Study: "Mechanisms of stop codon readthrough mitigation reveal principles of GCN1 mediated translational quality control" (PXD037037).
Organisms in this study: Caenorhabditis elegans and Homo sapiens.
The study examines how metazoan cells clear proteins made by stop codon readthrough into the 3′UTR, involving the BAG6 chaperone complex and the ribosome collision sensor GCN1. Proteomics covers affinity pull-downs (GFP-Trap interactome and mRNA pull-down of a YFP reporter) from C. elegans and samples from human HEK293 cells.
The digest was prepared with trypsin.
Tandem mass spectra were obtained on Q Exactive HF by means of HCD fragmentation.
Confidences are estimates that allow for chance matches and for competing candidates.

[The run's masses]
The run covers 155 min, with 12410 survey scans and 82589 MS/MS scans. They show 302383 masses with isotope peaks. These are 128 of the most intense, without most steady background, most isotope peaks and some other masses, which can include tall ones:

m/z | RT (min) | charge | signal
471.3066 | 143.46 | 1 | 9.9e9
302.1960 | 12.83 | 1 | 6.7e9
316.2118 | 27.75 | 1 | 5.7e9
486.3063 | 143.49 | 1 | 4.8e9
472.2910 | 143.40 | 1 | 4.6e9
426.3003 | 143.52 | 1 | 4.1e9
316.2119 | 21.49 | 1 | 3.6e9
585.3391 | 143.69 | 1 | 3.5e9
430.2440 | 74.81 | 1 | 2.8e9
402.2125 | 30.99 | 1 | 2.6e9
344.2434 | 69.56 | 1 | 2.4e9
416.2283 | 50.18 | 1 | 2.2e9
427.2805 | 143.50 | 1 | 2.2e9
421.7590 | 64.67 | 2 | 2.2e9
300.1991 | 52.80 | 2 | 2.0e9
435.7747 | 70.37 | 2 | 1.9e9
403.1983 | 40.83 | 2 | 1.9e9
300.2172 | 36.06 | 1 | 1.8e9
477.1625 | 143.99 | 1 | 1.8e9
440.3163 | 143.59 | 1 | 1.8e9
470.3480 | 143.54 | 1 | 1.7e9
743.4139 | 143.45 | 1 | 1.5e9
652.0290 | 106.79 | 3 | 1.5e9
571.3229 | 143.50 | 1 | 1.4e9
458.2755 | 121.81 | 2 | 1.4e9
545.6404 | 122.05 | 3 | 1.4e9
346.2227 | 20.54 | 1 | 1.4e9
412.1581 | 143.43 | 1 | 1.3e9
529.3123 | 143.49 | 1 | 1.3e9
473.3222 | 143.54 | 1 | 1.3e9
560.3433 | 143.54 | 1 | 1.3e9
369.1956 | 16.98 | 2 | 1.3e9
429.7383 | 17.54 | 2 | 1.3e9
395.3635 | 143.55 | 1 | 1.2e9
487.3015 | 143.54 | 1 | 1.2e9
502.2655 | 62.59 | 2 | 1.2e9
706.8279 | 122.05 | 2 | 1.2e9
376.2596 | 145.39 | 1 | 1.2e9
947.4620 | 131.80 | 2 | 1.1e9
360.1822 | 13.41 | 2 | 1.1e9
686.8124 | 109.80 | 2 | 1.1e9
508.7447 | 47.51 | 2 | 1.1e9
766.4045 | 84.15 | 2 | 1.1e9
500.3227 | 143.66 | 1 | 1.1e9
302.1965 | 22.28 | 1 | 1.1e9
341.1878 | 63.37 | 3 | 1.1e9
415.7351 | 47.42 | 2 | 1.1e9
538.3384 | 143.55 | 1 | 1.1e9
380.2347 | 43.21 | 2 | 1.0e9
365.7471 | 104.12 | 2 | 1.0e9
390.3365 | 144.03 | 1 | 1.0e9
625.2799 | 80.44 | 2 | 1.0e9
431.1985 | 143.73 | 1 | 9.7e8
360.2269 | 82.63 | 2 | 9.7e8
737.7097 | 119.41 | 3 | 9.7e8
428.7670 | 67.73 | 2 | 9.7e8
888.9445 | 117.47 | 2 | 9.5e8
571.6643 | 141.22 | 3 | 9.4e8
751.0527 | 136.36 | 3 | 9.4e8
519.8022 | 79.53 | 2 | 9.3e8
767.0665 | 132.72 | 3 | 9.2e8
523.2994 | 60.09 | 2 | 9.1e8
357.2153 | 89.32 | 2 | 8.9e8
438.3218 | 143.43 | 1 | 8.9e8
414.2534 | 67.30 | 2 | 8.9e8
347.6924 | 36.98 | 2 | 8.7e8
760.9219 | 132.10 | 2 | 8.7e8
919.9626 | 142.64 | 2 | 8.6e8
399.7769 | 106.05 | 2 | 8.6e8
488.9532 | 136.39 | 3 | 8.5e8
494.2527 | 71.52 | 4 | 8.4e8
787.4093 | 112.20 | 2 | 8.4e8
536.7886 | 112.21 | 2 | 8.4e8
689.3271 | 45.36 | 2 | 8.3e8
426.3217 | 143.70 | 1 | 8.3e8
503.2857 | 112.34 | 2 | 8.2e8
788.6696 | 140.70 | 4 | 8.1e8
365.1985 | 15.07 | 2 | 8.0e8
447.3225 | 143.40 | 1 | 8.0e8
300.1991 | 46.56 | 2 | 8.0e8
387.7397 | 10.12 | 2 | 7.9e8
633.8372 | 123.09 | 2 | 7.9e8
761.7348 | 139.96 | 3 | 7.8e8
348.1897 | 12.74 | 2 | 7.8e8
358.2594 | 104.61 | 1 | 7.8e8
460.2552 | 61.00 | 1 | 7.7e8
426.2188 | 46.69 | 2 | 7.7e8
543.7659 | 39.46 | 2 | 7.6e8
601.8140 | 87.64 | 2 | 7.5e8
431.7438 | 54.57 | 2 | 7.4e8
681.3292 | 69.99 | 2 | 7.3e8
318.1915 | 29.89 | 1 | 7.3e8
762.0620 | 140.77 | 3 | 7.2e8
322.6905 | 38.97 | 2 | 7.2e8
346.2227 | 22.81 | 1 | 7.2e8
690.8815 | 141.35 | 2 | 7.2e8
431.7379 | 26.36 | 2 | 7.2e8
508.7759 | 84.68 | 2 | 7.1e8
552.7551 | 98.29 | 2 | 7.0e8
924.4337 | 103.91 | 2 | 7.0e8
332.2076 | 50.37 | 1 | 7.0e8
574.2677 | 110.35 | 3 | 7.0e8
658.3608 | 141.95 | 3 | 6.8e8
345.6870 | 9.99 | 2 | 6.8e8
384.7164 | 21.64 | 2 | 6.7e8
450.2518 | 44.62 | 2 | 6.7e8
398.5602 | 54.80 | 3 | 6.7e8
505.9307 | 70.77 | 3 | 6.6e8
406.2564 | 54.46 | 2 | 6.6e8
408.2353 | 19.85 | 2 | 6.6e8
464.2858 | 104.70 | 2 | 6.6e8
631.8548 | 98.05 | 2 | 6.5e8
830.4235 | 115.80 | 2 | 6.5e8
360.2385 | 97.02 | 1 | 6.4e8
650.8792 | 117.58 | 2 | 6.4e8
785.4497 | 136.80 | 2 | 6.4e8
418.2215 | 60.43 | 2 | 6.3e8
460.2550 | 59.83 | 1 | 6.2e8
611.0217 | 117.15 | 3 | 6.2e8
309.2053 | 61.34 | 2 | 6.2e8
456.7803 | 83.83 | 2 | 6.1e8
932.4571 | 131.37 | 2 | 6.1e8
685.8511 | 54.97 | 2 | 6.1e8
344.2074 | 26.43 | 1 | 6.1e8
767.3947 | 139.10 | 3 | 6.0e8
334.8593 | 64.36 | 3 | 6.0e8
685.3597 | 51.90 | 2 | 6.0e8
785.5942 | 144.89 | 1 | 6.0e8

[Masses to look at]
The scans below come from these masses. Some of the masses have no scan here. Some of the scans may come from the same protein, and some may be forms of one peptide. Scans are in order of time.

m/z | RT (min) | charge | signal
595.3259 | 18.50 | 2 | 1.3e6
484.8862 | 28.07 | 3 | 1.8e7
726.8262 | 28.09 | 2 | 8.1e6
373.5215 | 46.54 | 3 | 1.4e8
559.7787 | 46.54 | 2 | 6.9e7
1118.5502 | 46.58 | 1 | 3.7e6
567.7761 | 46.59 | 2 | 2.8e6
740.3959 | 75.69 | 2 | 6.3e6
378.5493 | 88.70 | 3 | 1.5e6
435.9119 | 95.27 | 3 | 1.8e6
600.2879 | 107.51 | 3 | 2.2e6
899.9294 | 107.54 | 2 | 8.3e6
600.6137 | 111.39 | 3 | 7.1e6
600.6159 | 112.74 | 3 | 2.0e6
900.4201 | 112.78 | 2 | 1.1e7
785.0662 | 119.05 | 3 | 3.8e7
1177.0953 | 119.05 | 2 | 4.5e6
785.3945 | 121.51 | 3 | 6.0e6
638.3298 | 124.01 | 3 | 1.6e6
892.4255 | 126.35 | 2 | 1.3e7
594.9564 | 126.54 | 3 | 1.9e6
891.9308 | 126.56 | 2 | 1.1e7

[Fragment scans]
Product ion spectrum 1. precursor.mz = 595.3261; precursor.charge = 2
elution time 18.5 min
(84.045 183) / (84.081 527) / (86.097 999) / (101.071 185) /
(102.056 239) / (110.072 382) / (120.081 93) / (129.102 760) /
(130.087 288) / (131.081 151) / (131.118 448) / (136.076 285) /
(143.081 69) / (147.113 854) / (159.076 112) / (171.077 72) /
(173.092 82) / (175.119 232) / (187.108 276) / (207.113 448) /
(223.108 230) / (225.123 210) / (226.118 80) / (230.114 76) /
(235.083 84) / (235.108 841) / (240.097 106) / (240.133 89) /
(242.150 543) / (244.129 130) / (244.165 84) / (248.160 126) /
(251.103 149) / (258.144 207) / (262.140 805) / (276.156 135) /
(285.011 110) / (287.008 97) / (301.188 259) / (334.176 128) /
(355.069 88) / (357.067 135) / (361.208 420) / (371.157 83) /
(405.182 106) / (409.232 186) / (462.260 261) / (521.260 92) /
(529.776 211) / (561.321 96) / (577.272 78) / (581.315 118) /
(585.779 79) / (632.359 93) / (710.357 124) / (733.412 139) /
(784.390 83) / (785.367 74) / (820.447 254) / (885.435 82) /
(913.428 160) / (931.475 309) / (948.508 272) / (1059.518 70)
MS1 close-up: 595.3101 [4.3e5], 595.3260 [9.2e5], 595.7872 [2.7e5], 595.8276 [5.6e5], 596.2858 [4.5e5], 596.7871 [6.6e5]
Putative peptide: IQQSTAVK(+58.01)EK
Confidence: more likely than not, 75%
Source protein: Large ribosomal subunit protein uL6 (rpl-9, Q95Y90), if the peptide is right
Annotated peaks:
* 84.045 = immonium E-H2O
* 84.081 = immonium K-NH3
* 86.097 = immonium L/I
* 101.071 = immonium Q
* 102.056 = immonium E
* 129.102 = y1-H2O
* 130.087 = y1-NH3
* 147.113 = y1
* 225.123 = b2-NH3
* 242.150 = b2
* 258.144 = y2-H2O
* 276.156 = y2
* 462.260 = y3
* 529.776 = y9-H2O 2+
* 561.321 = y4
* 632.359 = y5
* 733.412 = y6
* 820.447 = y7
* 931.475 = y8-NH3
* 948.508 = y8
* 1059.518 = y9-NH3

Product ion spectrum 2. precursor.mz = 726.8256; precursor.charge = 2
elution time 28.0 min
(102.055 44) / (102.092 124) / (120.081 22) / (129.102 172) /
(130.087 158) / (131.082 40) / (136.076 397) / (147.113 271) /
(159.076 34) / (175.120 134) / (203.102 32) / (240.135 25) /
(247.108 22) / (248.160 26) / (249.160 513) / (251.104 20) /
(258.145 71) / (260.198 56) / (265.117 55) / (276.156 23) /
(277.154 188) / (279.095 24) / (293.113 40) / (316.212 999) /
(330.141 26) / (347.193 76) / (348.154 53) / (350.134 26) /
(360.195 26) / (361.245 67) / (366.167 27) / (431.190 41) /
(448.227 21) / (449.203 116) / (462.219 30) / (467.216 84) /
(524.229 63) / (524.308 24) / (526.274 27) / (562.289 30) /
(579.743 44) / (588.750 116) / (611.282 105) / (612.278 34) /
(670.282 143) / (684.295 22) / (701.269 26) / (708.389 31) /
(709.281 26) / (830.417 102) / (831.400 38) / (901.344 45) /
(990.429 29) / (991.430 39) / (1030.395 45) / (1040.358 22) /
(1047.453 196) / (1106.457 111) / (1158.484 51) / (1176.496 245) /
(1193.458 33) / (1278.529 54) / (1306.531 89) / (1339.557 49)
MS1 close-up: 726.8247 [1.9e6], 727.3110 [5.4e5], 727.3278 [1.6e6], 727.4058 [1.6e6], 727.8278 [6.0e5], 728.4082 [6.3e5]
Putative peptide: LYEGC(+57.02)PRDDAEK
Confidence: almost certain, 99%
Source protein: CUB_2 domain-containing protein (B0024.4, Q17420)
Annotated peaks:
* 102.055 = immonium E
* 129.102 = y1-H2O
* 130.087 = y1-NH3
* 136.076 = immonium Y
* 147.113 = y1
* 249.160 = a2
* 258.145 = y2-H2O
* 265.117 = internal YE-CO
* 276.156 = y2
* 277.154 = b2
* 293.113 = internal YE
* 347.193 = y3
* 350.134 = internal YEG
* 462.219 = y4
* 524.229 = y9 2+
* 579.743 = y10-H2O 2+
* 588.750 = y10 2+
* 670.282 = y11 2+
* 684.295 = internal PRDDAE
* 990.429 = y8
* 991.430 = b8
* 1047.453 = y9
* 1106.457 = b9
* 1158.484 = y10-H2O
* 1176.496 = y10
* 1306.531 = b11
* 1339.557 = y11

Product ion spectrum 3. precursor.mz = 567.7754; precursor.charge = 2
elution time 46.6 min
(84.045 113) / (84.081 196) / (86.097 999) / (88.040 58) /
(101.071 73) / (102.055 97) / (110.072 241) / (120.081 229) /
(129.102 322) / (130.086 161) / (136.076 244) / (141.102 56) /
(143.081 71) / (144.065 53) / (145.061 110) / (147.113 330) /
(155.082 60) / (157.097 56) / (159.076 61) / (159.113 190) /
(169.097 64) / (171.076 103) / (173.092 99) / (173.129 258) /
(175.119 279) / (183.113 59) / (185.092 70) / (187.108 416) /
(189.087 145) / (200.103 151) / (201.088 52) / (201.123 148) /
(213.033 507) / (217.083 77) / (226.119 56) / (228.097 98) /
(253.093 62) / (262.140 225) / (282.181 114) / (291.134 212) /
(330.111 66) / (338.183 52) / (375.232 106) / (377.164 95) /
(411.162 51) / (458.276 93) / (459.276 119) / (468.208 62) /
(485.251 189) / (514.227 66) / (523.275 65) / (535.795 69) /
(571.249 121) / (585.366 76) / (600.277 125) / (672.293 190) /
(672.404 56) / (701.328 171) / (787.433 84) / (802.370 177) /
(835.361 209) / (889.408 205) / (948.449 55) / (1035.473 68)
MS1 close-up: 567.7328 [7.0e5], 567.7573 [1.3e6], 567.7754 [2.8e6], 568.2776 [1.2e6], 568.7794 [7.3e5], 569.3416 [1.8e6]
Putative peptide: no confident match

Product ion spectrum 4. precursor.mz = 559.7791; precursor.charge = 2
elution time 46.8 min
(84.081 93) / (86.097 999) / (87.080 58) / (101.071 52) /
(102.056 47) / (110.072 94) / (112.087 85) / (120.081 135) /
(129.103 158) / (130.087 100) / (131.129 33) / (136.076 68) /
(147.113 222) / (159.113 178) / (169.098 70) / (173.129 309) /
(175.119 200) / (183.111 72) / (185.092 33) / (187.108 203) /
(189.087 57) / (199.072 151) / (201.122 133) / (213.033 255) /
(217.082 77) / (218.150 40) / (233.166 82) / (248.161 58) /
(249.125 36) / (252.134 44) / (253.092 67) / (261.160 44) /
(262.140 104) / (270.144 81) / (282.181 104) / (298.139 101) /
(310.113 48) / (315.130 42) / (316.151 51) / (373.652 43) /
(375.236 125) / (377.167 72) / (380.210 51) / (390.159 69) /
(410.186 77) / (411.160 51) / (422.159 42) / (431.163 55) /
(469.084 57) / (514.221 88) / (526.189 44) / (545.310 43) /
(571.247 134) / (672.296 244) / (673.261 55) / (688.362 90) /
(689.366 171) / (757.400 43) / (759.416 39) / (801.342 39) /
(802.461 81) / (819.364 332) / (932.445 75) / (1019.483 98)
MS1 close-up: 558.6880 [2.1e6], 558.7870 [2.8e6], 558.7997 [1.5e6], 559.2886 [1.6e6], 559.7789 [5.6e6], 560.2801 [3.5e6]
Putative peptide: VSIFTGHDDK
Confidence: almost certain, 99%
Source protein: CUB_2 domain-containing protein (B0024.4, Q17420)
Annotated peaks:
* 84.081 = immonium K-NH3
* 86.097 = immonium L/I
* 110.072 = immonium H
* 120.081 = immonium F
* 129.103 = y1-H2O
* 130.087 = y1-NH3
* 147.113 = y1
* 159.113 = a2
* 169.098 = b2-H2O
* 173.129 = internal SI-CO
* 187.108 = b2
* 201.122 = internal SI
* 233.166 = internal IF-CO
* 249.125 = internal FT
* 253.092 = internal HD
* 261.160 = internal IF
* 262.140 = y2
* 282.181 = b3-H2O
* 310.113 = internal GHD
* 377.167 = y3
* 410.186 = y7 2+
* 411.160 = internal TGHD
* 514.221 = y4
* 571.247 = y5
* 672.296 = y6
* 819.364 = y7
* 932.445 = y8
* 1019.483 = y9

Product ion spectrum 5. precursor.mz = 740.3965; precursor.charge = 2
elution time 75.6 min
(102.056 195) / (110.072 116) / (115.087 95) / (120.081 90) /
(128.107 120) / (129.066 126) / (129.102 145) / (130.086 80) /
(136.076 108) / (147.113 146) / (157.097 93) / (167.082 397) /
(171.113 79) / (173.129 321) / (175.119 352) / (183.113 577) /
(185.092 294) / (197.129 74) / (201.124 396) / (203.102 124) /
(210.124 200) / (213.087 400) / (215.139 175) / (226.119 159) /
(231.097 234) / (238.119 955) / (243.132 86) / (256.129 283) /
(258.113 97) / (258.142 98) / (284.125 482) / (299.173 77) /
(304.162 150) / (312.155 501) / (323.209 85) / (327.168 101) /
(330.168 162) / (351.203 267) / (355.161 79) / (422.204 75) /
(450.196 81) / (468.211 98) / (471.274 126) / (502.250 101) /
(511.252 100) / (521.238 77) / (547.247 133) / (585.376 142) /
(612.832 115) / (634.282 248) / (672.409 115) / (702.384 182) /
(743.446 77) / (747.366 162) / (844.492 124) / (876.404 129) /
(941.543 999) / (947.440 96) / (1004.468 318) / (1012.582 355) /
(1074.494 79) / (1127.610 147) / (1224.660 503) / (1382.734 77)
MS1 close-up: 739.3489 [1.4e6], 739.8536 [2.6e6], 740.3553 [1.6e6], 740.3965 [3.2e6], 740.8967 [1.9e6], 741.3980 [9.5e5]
Putative peptide: PSAPDAPTASPIVTR
Confidence: almost certain, 99%
Source protein: SGTA homodimerisation domain-containing protein (sgt-1, Q21746)
Annotated peaks:
* 157.097 = a2
* 167.082 = b2-H2O
* 173.129 = internal VT-CO
* 175.119 = y1
* 183.113 = internal VT-H2O
* 185.092 = b2
* 201.124 = internal VT
* 213.087 = internal PD
* 238.119 = b3-H2O
* 256.129 = b3
* 284.125 = internal APD
* 355.161 = internal APDA
* 450.196 = b5-H2O
* 468.211 = b5
* 471.274 = y9 2+
* 521.238 = b6-H2O
* 585.376 = y5
* 612.832 = y12 2+
* 672.409 = y6
* 743.446 = y7
* 844.492 = y8
* 941.543 = y9
* 1012.582 = y10
* 1127.610 = y11
* 1224.660 = y12
* 1382.734 = y14

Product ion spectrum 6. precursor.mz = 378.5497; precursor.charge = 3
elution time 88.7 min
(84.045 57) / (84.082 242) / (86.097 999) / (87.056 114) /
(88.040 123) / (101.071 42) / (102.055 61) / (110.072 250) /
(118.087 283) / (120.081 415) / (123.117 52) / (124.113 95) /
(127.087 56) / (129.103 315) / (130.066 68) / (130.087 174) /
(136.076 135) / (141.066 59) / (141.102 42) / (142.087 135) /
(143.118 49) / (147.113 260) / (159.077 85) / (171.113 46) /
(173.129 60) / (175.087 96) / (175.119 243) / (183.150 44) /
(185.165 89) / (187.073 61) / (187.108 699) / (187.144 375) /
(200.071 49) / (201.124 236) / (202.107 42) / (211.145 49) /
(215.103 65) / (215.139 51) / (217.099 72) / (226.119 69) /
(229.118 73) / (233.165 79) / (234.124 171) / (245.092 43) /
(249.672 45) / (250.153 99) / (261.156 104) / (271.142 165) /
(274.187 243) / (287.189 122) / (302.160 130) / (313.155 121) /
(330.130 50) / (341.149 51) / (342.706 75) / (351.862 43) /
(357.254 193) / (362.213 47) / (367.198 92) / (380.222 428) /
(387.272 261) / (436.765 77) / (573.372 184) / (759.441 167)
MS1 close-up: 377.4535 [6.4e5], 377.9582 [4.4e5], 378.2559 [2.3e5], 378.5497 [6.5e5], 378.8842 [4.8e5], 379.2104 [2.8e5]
Putative peptide: NFLGEK(+58.01)IVR
Confidence: more likely than not, 75%
Source protein: Large ribosomal subunit protein uL6 (rpl-9, Q95Y90), if the peptide is right
Annotated peaks:
* 84.045 = immonium E-H2O
* 86.097 = immonium L/I
* 87.056 = a1
* 102.055 = immonium E
* 120.081 = immonium F
* 175.119 = y1
* 234.124 = a2
* 245.092 = b2-NH3
* 274.187 = y2
* 287.189 = y4 2+
* 342.706 = y5-H2O 2+
* 380.222 = y6 2+
* 387.272 = y3
* 436.765 = y7 2+
* 573.372 = y4
* 759.441 = y6

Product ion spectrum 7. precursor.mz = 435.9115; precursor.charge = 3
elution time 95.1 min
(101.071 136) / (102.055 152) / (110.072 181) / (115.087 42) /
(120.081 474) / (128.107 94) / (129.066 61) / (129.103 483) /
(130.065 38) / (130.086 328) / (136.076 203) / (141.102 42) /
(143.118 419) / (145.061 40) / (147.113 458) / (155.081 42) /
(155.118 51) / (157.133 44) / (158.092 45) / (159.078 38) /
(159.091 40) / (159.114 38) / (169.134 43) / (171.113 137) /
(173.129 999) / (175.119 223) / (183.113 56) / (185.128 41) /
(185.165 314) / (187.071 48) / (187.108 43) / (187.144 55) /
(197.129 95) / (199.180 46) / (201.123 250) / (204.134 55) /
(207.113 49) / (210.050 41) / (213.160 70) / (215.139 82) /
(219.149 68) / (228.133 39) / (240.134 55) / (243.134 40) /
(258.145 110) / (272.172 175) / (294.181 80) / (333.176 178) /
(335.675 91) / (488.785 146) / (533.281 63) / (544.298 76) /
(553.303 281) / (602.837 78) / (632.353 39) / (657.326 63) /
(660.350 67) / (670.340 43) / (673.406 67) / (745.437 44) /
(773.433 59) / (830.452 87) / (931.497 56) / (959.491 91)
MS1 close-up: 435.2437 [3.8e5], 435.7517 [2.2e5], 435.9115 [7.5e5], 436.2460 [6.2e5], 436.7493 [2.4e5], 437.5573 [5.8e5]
Putative peptide: TVEIRNFLGEK
Confidence: almost certain, 99%
Source protein: Large ribosomal subunit protein uL6 (rpl-9, Q95Y90)
Annotated peaks:
* 102.055 = immonium E
* 120.081 = immonium F
* 129.103 = y1-H2O
* 130.086 = y1-NH3
* 143.118 = internal LG-CO
* 147.113 = y1
* 159.078 = internal GE-CO
* 171.113 = internal LG
* 173.129 = a2
* 183.113 = b2-H2O
* 187.071 = internal GE
* 201.123 = b2
* 215.139 = internal EI-CO
* 243.134 = internal EI
* 258.145 = y2-H2O
* 333.176 = y3
* 488.785 = y8 2+
* 544.298 = y9-H2O 2+
* 553.303 = y9 2+
* 602.837 = y10 2+

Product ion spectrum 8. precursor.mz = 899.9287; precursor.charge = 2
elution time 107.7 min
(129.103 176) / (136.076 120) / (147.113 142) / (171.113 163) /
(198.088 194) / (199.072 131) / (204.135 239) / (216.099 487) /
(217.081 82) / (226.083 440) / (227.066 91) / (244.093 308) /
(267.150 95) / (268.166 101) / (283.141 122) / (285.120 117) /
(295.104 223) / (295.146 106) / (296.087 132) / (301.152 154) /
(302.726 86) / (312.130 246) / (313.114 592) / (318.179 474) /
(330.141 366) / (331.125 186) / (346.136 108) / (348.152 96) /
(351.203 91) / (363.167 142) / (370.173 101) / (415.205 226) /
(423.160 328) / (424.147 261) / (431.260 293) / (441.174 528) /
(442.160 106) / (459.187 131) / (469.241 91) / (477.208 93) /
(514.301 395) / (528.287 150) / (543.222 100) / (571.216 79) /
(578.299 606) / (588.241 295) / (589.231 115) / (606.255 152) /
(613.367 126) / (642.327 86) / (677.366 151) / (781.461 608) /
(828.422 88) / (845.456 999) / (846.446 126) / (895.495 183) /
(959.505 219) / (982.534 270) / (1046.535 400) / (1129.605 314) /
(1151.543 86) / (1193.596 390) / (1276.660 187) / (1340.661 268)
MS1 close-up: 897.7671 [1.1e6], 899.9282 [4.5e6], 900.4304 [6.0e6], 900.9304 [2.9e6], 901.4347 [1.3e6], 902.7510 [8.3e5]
Putative peptide: ENSQFFSNPAVM(+15.99)INGK
Confidence: almost certain, 99%
Source protein: CUB_2 domain-containing protein (B0024.4, Q17420)
Annotated peaks:
* 129.103 = y1-H2O
* 147.113 = y1
* 171.113 = internal AV
* 204.135 = y2
* 216.099 = a2
* 226.083 = b2-H2O
* 227.066 = b2-NH3
* 244.093 = b2
* 267.150 = internal FF-CO
* 268.166 = internal PAV
* 283.141 = internal NPA
* 295.146 = internal FF
* 301.152 = y3-NH3
* 312.130 = internal NSQ-H2O
* 313.114 = b3-H2O
* 318.179 = y3
* 330.141 = internal NSQ
* 331.125 = b3
* 363.167 = internal SQF
* 370.173 = internal SNPA
* 415.205 = internal PAVM(+15.99)
* 431.260 = y4
* 441.174 = b4-H2O
* 442.160 = b4-NH3
* 459.187 = b4
* 477.208 = internal NSQF
* 514.301 = y5-CH4SO
* 528.287 = internal PAVM(+15.99)I
* 578.299 = y5
* 588.241 = b5-H2O
* 589.231 = b5-NH3
* 606.255 = b5
* 613.367 = y6-CH4SO
* 642.327 = internal PAVM(+15.99)IN
* 677.366 = y6
* 781.461 = y8-CH4SO
* 828.422 = y8-NH3
* 845.456 = y8
* 959.505 = y9
* 982.534 = y10-CH4SO
* 1046.535 = y10
* 1129.605 = y11-CH4SO
* 1193.596 = y11
* 1340.661 = y12

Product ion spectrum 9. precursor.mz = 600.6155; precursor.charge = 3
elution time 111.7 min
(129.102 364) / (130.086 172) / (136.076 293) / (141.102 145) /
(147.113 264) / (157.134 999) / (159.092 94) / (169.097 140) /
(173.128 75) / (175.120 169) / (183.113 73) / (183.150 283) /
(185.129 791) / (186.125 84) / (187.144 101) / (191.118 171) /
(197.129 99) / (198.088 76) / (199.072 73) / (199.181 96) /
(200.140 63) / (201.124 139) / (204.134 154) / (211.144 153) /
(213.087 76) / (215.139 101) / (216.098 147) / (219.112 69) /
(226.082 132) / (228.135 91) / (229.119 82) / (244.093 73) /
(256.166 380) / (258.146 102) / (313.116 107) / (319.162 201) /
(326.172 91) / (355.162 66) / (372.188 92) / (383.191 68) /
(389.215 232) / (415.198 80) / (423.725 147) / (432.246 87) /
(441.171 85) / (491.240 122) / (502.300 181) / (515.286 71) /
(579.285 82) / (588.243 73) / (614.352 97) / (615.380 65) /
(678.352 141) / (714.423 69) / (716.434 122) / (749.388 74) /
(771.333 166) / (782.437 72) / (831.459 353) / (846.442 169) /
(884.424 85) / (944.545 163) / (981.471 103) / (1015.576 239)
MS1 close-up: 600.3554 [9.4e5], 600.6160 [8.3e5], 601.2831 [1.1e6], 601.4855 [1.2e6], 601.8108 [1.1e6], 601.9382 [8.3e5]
Relative to scan 8, this peptide measures about 0.98 Da heavier. Recurring here: scan 8's b2, y1 and y2. Shifted by that mass: scan 8's y3 to 319.162, y4 to 432.246, y5 to 579.285, y6 to 678.352, y8 to 846.442.
Putative peptide: ENSQFFSNPAVM(+15.99)IN(+0.98)GK
Confidence: almost certain, 99%
Source protein: CUB_2 domain-containing protein (B0024.4, Q17420)
Annotated peaks:
* 129.102 = y1-H2O
* 130.086 = y1-NH3
* 147.113 = y1
* 186.125 = y2-H2O
* 204.134 = y2
* 216.098 = a2
* 226.082 = b2-H2O
* 244.093 = b2
* 313.116 = b3-H2O
* 319.162 = y3
* 423.725 = y8 2+
* 432.246 = y4
* 441.171 = b4-H2O
* 515.286 = y5-CH4SO
* 579.285 = y5
* 588.243 = b5-H2O
* 614.352 = y6-CH4SO
* 678.352 = y6
* 749.388 = y7
* 846.442 = y8

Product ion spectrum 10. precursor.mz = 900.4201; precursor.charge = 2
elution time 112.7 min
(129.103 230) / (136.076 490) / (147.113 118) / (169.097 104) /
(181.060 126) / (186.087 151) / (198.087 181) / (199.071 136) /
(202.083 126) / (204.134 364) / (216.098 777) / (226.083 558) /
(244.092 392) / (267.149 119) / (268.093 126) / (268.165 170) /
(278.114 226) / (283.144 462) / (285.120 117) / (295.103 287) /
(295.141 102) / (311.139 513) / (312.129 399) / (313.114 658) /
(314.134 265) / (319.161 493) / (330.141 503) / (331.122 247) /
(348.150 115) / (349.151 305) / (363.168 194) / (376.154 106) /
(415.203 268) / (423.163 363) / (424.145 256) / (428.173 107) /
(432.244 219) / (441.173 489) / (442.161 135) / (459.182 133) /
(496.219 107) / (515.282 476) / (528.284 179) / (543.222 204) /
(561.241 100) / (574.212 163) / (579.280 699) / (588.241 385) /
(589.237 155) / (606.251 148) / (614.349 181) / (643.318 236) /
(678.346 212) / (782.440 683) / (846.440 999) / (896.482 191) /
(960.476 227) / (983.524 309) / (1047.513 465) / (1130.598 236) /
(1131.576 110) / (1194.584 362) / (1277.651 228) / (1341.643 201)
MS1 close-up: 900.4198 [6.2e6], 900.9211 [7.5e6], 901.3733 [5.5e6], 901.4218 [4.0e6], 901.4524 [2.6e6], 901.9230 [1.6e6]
The same neutral mass as scan 9, at another charge. Shared peaks include scan 9's b2, y1, y2, y3, y4, y5, y6 and y8.
Putative peptide: ENSQFFSNPAVM(+15.99)IN(+0.98)GK
Confidence: almost certain, 99%
Source protein: CUB_2 domain-containing protein (B0024.4, Q17420)
Annotated peaks:
* 129.103 = y1-H2O
* 147.113 = y1
* 169.097 = internal PA
* 202.083 = internal NS
* 204.134 = y2
* 216.098 = a2
* 226.083 = b2-H2O
* 244.092 = b2
* 267.149 = internal FF-CO
* 268.165 = internal PAV
* 295.141 = internal FF
* 312.129 = internal NSQ-H2O
* 313.114 = b3-H2O
* 319.161 = y3
* 330.141 = internal NSQ
* 331.122 = b3
* 349.151 = internal FSN
* 363.168 = internal SQF
* 376.154 = internal M(+15.99)IN(+0.98)
* 415.203 = internal PAVM(+15.99)
* 432.244 = y4
* 441.173 = b4-H2O
* 459.182 = b4
* 496.219 = internal FFSN
* 515.282 = y5-CH4SO
* 528.284 = internal PAVM(+15.99)I
* 579.280 = y5
* 588.241 = b5-H2O
* 606.251 = b5
* 614.349 = y6-CH4SO
* 678.346 = y6
* 782.440 = y8-CH4SO
* 846.440 = y8
* 896.482 = y9-CH4SO
* 960.476 = y9
* 1047.513 = y10
* 1194.584 = y11
* 1277.651 = y12-CH4SO
* 1341.643 = y12

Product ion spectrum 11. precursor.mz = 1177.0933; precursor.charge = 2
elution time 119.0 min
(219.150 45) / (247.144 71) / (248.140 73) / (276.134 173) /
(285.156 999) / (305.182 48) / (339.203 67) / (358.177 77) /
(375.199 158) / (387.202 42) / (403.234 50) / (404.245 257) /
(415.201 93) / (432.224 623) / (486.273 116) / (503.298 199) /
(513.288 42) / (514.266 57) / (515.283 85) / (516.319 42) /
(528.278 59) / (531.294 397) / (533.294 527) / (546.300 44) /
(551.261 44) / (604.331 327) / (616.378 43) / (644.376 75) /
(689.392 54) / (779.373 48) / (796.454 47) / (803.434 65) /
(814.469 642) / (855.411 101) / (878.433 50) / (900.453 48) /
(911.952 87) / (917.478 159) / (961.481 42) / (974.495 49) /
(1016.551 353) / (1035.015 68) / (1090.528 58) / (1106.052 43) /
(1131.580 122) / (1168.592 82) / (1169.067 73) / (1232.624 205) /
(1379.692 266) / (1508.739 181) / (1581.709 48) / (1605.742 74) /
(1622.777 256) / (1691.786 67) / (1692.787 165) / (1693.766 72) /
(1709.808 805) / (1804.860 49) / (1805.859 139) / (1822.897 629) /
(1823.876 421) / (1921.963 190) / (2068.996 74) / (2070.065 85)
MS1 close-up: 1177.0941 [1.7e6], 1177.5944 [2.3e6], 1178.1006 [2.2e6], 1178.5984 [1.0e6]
Putative peptide: GVQFVISNEFTDVNNRPTTSK
Confidence: almost certain, 99%
Source protein: CUB_2 domain-containing protein (B0024.4, Q17420)
Annotated peaks:
* 219.150 = internal FV-CO
* 247.144 = internal FV
* 248.140 = internal QF-CO
* 276.134 = internal QF
* 285.156 = b3
* 415.201 = b4-NH3
* 432.224 = b4
* 503.298 = a5
* 513.288 = b5-H2O
* 514.266 = b5-NH3
* 515.283 = y5-H2O
* 531.294 = b5
* 533.294 = y5
* 616.378 = a6
* 644.376 = b6
* 689.392 = y6
* 803.434 = y7
* 855.411 = y15 2+
* 900.453 = y8-NH3
* 911.952 = y16 2+
* 917.478 = y8
* 961.481 = y17 2+
* 974.495 = b9
* 1016.551 = y9
* 1035.015 = y18 2+
* 1090.528 = y19-NH3 2+
* 1131.580 = y10
* 1168.592 = precursor-NH3 2+
* 1232.624 = y11
* 1379.692 = y12
* 1508.739 = y13
* 1605.742 = y14-NH3
* 1622.777 = y14
* 1691.786 = y15-H2O
* 1692.787 = y15-NH3
* 1709.808 = y15
* 1805.859 = y16-NH3
* 1822.897 = y16
* 1921.963 = y17

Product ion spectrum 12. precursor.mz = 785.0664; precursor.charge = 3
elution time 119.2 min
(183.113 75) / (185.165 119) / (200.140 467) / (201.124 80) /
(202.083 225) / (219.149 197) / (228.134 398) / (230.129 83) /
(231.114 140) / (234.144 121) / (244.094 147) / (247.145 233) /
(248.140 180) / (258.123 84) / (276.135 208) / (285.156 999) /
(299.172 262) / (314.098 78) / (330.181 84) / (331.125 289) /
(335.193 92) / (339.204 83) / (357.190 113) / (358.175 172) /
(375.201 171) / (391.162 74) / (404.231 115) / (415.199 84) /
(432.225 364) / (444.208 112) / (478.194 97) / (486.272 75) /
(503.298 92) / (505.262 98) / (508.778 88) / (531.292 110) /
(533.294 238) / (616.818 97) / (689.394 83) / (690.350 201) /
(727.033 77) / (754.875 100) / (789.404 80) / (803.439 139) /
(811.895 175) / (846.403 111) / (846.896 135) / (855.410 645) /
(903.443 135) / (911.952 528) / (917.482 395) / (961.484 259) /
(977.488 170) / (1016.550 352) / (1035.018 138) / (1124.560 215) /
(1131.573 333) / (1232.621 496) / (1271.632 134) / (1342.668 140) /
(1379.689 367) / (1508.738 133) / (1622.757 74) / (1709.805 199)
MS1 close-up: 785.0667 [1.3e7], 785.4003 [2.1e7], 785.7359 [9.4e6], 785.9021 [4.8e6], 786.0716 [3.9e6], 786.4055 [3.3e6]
Same neutral mass as scan 11, in a different charge state and at about the same time. Shared peaks include scan 11's y11, y12, y13, y15, y15 2+, y16 2+, y17 2+ and y18 2+.
Putative peptide: GVQFVISNEFTDVNNRPTTSK
Confidence: almost certain, 99%
Source protein: CUB_2 domain-containing protein (B0024.4, Q17420)
Annotated peaks:
* 183.113 = internal IS-H2O
* 201.124 = internal IS
* 202.083 = internal SN
* 219.149 = internal FV-CO
* 234.144 = y2
* 244.094 = internal NE
* 247.145 = internal FV
* 248.140 = internal QF-CO
* 276.135 = internal QF
* 285.156 = b3
* 331.125 = internal SNE
* 335.193 = y3
* 375.201 = internal VQF
* 391.162 = internal NEF
* 404.231 = a4
* 415.199 = b4-NH3
* 432.225 = b4
* 444.208 = internal ISNE
* 478.194 = internal SNEF
* 503.298 = a5
* 508.778 = y9 2+
* 531.292 = b5
* 533.294 = y5
* 616.818 = y11 2+
* 689.394 = y6
* 690.350 = y12 2+
* 754.875 = y13 2+
* 803.439 = y7
* 811.895 = y14 2+
* 846.403 = y15-H2O 2+
* 846.896 = y15-NH3 2+
* 855.410 = y15 2+
* 903.443 = y16-NH3 2+
* 911.952 = y16 2+
* 917.482 = y8
* 961.484 = y17 2+
* 1016.550 = y9
* 1035.018 = y18 2+
* 1131.573 = y10
* 1232.621 = y11
* 1379.689 = y12
* 1508.738 = y13
* 1709.805 = y15
Further peaks fit a co-eluting peptide: NIAFFSTNAVEGTAK/2 at m/z 785.40, with b2 228.134, b3 299.172, y5 505.262, y10 977.488, y11 1124.560, y12 1271.632, y13 1342.668

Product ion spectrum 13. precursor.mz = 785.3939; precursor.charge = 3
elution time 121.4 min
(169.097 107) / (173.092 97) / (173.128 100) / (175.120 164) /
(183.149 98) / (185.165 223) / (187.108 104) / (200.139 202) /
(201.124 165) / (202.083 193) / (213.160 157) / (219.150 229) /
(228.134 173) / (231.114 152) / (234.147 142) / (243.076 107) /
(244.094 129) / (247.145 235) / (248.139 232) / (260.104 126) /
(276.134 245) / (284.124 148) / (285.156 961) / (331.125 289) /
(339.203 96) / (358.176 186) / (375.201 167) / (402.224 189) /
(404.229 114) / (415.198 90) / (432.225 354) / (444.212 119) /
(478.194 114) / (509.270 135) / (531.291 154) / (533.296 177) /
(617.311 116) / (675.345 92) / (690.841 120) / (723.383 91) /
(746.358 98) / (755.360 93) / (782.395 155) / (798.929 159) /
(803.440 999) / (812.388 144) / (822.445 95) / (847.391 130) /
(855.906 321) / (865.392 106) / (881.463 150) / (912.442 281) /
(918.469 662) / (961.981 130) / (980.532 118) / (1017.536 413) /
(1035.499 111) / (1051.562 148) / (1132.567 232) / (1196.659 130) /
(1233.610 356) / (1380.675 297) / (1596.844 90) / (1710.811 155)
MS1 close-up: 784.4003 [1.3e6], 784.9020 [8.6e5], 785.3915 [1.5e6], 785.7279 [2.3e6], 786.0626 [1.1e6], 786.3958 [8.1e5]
Compared with scan 12, this peptide measures about 0.98 Da heavier. Recurring here: that scan's b3, b4, b5, y2, y5 and y7. Shifted by that mass, divided by the ion's charge: scan 12's y8 to 918.469, y9 to 1017.536, y9 2+ to 509.270, y10 to 1132.567, y11 to 1233.610.
Putative peptide: GVQFVISNEFTDVN(+0.98)NRPTTSK
Confidence: almost certain, 99%
Source protein: CUB_2 domain-containing protein (B0024.4, Q17420)
Annotated peaks:
* 173.128 = internal IS-CO
* 185.165 = internal VI-CO
* 200.139 = internal VQ-CO
* 201.124 = internal IS
* 202.083 = internal SN
* 213.160 = internal VI
* 219.150 = internal FV-CO
* 228.134 = internal VQ
* 234.147 = y2
* 244.094 = internal NE
* 247.145 = internal FV
* 248.139 = internal QF-CO
* 276.134 = internal QF
* 285.156 = b3
* 331.125 = internal SNE
* 375.201 = internal VQF
* 402.224 = y7 2+
* 404.229 = a4
* 415.198 = b4-NH3
* 432.225 = b4
* 444.212 = internal ISNE
* 478.194 = internal SNEF
* 509.270 = y9 2+
* 531.291 = b5
* 533.296 = y5
* 617.311 = y11 2+
* 690.841 = y12 2+
* 746.358 = y13-H2O 2+
* 755.360 = y13 2+
* 803.440 = y7
* 812.388 = y14 2+
* 847.391 = y15-NH3 2+
* 855.906 = y15 2+
* 912.442 = y16 2+
* 918.469 = y8
* 961.981 = y17 2+
* 1017.536 = y9
* 1035.499 = y18 2+
* 1132.567 = y10
* 1233.610 = y11
* 1380.675 = y12
* 1710.811 = y15

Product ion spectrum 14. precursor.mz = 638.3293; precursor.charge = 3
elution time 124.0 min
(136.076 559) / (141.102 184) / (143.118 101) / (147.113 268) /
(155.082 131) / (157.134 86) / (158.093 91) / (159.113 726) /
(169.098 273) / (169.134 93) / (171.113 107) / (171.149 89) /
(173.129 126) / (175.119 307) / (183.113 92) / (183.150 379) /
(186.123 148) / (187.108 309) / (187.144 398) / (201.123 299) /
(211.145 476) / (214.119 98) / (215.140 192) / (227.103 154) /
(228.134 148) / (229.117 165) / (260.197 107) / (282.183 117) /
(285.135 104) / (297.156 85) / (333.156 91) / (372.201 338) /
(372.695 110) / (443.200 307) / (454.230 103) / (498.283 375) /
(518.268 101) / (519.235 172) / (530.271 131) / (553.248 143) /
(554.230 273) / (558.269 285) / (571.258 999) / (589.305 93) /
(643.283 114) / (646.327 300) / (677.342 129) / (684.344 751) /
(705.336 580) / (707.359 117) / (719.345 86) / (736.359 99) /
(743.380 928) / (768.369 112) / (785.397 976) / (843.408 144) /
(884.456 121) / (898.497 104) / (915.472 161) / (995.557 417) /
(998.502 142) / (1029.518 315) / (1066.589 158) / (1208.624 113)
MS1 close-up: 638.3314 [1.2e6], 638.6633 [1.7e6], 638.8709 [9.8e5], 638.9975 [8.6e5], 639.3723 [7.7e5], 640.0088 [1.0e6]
Putative peptide: SVYAHFPINVTLQD(-18.01)GNR
Confidence: highly likely, 85%
Source protein: Large ribosomal subunit protein uL6 (rpl-9, Q95Y90)
Annotated peaks:
* 136.076 = immonium Y
* 158.093 = y1-NH3
* 159.113 = a2
* 169.098 = b2-H2O
* 173.129 = internal VT-CO
* 175.119 = y1
* 183.113 = internal VT-H2O
* 183.150 = internal PI-CO
* 186.123 = internal NV-CO
* 187.108 = b2
* 187.144 = internal TL-CO
* 201.123 = internal VT
* 211.145 = internal PI
* 214.119 = internal NV
* 215.140 = internal TL
* 228.134 = internal IN
* 285.135 = internal HF
* 443.200 = y4
* 519.235 = internal YAHF
* 530.271 = a5
* 553.248 = y5-H2O
* 554.230 = y5-NH3
* 558.269 = b5
* 571.258 = y5
* 677.342 = a6
* 684.344 = y6
* 705.336 = b6
* 768.369 = y7-NH3
* 785.397 = y7
* 884.456 = y8
* 915.472 = b8
* 998.502 = y9
* 1029.518 = b9

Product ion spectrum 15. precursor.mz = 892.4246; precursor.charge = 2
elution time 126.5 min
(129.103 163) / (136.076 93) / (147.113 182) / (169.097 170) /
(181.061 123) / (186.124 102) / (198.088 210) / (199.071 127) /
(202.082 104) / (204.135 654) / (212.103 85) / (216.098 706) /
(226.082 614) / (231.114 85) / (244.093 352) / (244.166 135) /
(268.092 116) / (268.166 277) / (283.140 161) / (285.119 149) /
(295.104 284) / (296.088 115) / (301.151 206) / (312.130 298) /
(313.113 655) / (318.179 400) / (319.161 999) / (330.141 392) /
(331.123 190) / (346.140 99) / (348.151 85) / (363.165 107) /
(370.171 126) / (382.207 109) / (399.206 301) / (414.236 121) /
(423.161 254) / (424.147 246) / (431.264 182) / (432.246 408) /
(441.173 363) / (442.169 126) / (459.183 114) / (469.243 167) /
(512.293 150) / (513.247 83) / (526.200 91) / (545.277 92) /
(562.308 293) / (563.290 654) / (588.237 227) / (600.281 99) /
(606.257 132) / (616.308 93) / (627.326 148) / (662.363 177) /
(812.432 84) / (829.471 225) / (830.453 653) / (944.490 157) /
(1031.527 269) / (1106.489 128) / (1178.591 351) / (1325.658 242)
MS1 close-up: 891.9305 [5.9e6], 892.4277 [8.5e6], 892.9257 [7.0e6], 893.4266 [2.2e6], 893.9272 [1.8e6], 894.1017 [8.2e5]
Compared with scan 9, this peptide measures about 15.99 Da lighter. Recurring here: scan 9's b2, y1, y2, y3 and y4. Moved by the same mass: that scan's y5 to 563.290, y6 to 662.363, y8 to 830.453.
Putative peptide: ENSQFFSNPAVMIN(+0.98)GK
Confidence: almost certain, 98%
Source protein: CUB_2 domain-containing protein (B0024.4, Q17420)
Annotated peaks:
* 129.103 = y1-H2O
* 147.113 = y1
* 169.097 = internal PA
* 186.124 = y2-H2O
* 202.082 = internal NS
* 204.135 = y2
* 212.103 = internal NP
* 216.098 = a2
* 226.082 = b2-H2O
* 231.114 = internal VM
* 244.093 = b2
* 268.166 = internal PAV
* 283.140 = internal NPA
* 301.151 = y3-H2O
* 312.130 = internal NSQ-H2O
* 313.113 = b3-H2O
* 319.161 = y3
* 330.141 = internal NSQ
* 331.123 = b3
* 363.165 = internal SQF
* 370.171 = internal SNPA
* 382.207 = internal NPAV
* 399.206 = internal PAVM
* 414.236 = y4-H2O
* 432.246 = y4
* 441.173 = b4-H2O
* 459.183 = b4
* 512.293 = internal PAVMI
* 563.290 = y5
* 588.237 = b5-H2O
* 606.257 = b5
* 662.363 = y6
* 830.453 = y8
* 944.490 = y9
* 1031.527 = y10
* 1178.591 = y11
* 1325.658 = y12

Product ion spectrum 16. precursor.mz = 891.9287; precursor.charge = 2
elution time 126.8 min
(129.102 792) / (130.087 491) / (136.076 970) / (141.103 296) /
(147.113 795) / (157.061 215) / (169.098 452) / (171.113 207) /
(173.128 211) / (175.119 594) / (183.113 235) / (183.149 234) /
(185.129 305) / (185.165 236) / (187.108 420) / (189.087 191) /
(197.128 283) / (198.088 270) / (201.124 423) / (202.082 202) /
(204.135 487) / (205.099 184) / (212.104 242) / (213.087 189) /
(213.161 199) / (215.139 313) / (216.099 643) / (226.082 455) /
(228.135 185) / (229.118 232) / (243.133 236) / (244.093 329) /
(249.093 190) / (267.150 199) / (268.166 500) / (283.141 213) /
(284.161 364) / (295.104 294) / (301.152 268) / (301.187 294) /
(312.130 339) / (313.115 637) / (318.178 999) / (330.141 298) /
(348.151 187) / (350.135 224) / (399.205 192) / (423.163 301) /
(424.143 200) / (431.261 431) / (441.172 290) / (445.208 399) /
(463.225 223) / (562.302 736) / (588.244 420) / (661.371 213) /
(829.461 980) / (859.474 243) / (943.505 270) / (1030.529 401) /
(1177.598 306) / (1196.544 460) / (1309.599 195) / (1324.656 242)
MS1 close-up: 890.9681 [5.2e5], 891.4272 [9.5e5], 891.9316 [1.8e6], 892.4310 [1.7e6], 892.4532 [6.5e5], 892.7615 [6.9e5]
Compared with scan 15, this peptide measures about 0.99 Da lighter. The peaks in common include scan 15's b2, y1 and y2. Shifted by that mass: that scan's y3 to 318.178, y4 to 431.261, y5 to 562.302, y6 to 661.371, y8 to 829.461.
Putative peptide: ENSQFFSNPAVMINGK
Confidence: almost certain, 99%
Source protein: CUB_2 domain-containing protein (B0024.4, Q17420)
Annotated peaks:
* 129.102 = y1-H2O
* 130.087 = y1-NH3
* 141.103 = internal PA-CO
* 147.113 = y1
* 169.098 = internal PA
* 171.113 = internal AV
* 187.108 = y2-NH3
* 202.082 = internal NS
* 204.135 = y2
* 212.104 = internal NP
* 216.099 = a2
* 226.082 = b2-H2O
* 228.135 = internal IN
* 244.093 = b2
* 268.166 = internal PAV
* 283.141 = internal NPA
* 301.152 = y3-NH3
* 312.130 = internal NSQ-H2O
* 313.115 = b3-H2O
* 318.178 = y3
* 330.141 = internal NSQ
* 399.205 = internal PAVM
* 431.261 = y4
* 441.172 = b4-H2O
* 562.302 = y5
* 588.244 = b5-H2O
* 661.371 = y6
* 829.461 = y8
* 943.505 = y9
* 1030.529 = y10
* 1177.598 = y11

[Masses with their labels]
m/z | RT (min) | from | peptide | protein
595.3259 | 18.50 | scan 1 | IQQSTAVK(+58.01)EK (uncertain) | rpl-9, if the peptide is right
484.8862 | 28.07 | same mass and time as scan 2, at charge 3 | LYEGC(+57.02)PRDDAEK | CUB_2 domain-containing protein (Q17420)
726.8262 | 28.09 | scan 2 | LYEGC(+57.02)PRDDAEK | CUB_2 domain-containing protein (Q17420)
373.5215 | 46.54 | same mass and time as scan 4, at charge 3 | VSIFTGHDDK | CUB_2 domain-containing protein (Q17420)
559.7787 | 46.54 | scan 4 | VSIFTGHDDK | CUB_2 domain-containing protein (Q17420)
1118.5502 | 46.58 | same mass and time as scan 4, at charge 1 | VSIFTGHDDK | CUB_2 domain-containing protein (Q17420)
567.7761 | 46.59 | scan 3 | no label | -
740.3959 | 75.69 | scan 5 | PSAPDAPTASPIVTR | sgt-1
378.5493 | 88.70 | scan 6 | NFLGEK(+58.01)IVR (uncertain) | rpl-9, if the peptide is right
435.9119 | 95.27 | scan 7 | TVEIRNFLGEK | rpl-9
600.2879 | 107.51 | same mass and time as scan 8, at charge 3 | ENSQFFSNPAVM(+15.99)INGK | CUB_2 domain-containing protein (Q17420)
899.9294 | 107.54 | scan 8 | ENSQFFSNPAVM(+15.99)INGK | CUB_2 domain-containing protein (Q17420)
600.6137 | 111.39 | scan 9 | ENSQFFSNPAVM(+15.99)IN(+0.98)GK | CUB_2 domain-containing protein (Q17420)
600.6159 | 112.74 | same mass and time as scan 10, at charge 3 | ENSQFFSNPAVM(+15.99)IN(+0.98)GK | CUB_2 domain-containing protein (Q17420)
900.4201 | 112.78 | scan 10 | ENSQFFSNPAVM(+15.99)IN(+0.98)GK | CUB_2 domain-containing protein (Q17420)
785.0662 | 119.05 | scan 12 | GVQFVISNEFTDVNNRPTTSK | CUB_2 domain-containing protein (Q17420)
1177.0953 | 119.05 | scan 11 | GVQFVISNEFTDVNNRPTTSK | CUB_2 domain-containing protein (Q17420)
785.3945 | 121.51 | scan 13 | GVQFVISNEFTDVN(+0.98)NRPTTSK | CUB_2 domain-containing protein (Q17420)
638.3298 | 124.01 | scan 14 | SVYAHFPINVTLQD(-18.01)GNR | rpl-9
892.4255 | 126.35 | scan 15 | ENSQFFSNPAVMIN(+0.98)GK | CUB_2 domain-containing protein (Q17420)
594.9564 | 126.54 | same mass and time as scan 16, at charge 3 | ENSQFFSNPAVMINGK | CUB_2 domain-containing protein (Q17420)
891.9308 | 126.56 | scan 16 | ENSQFFSNPAVMINGK | CUB_2 domain-containing protein (Q17420)

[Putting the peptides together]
- Scans 2, 4, 8, 9, 10, 11, 12, 13, 15 and 16: 4 peptides of CUB_2 domain-containing protein (B0024.4, Q17420). These scans cover residues 177-204, 228-248 and 265-274 of its 390 residues.
- Scans 7 and 14: 2 peptides of Large ribosomal subunit protein uL6 (rpl-9, Q95Y90). These scans cover residues 92-119 of its 189 residues. Scans 1 and 6 may belong here too.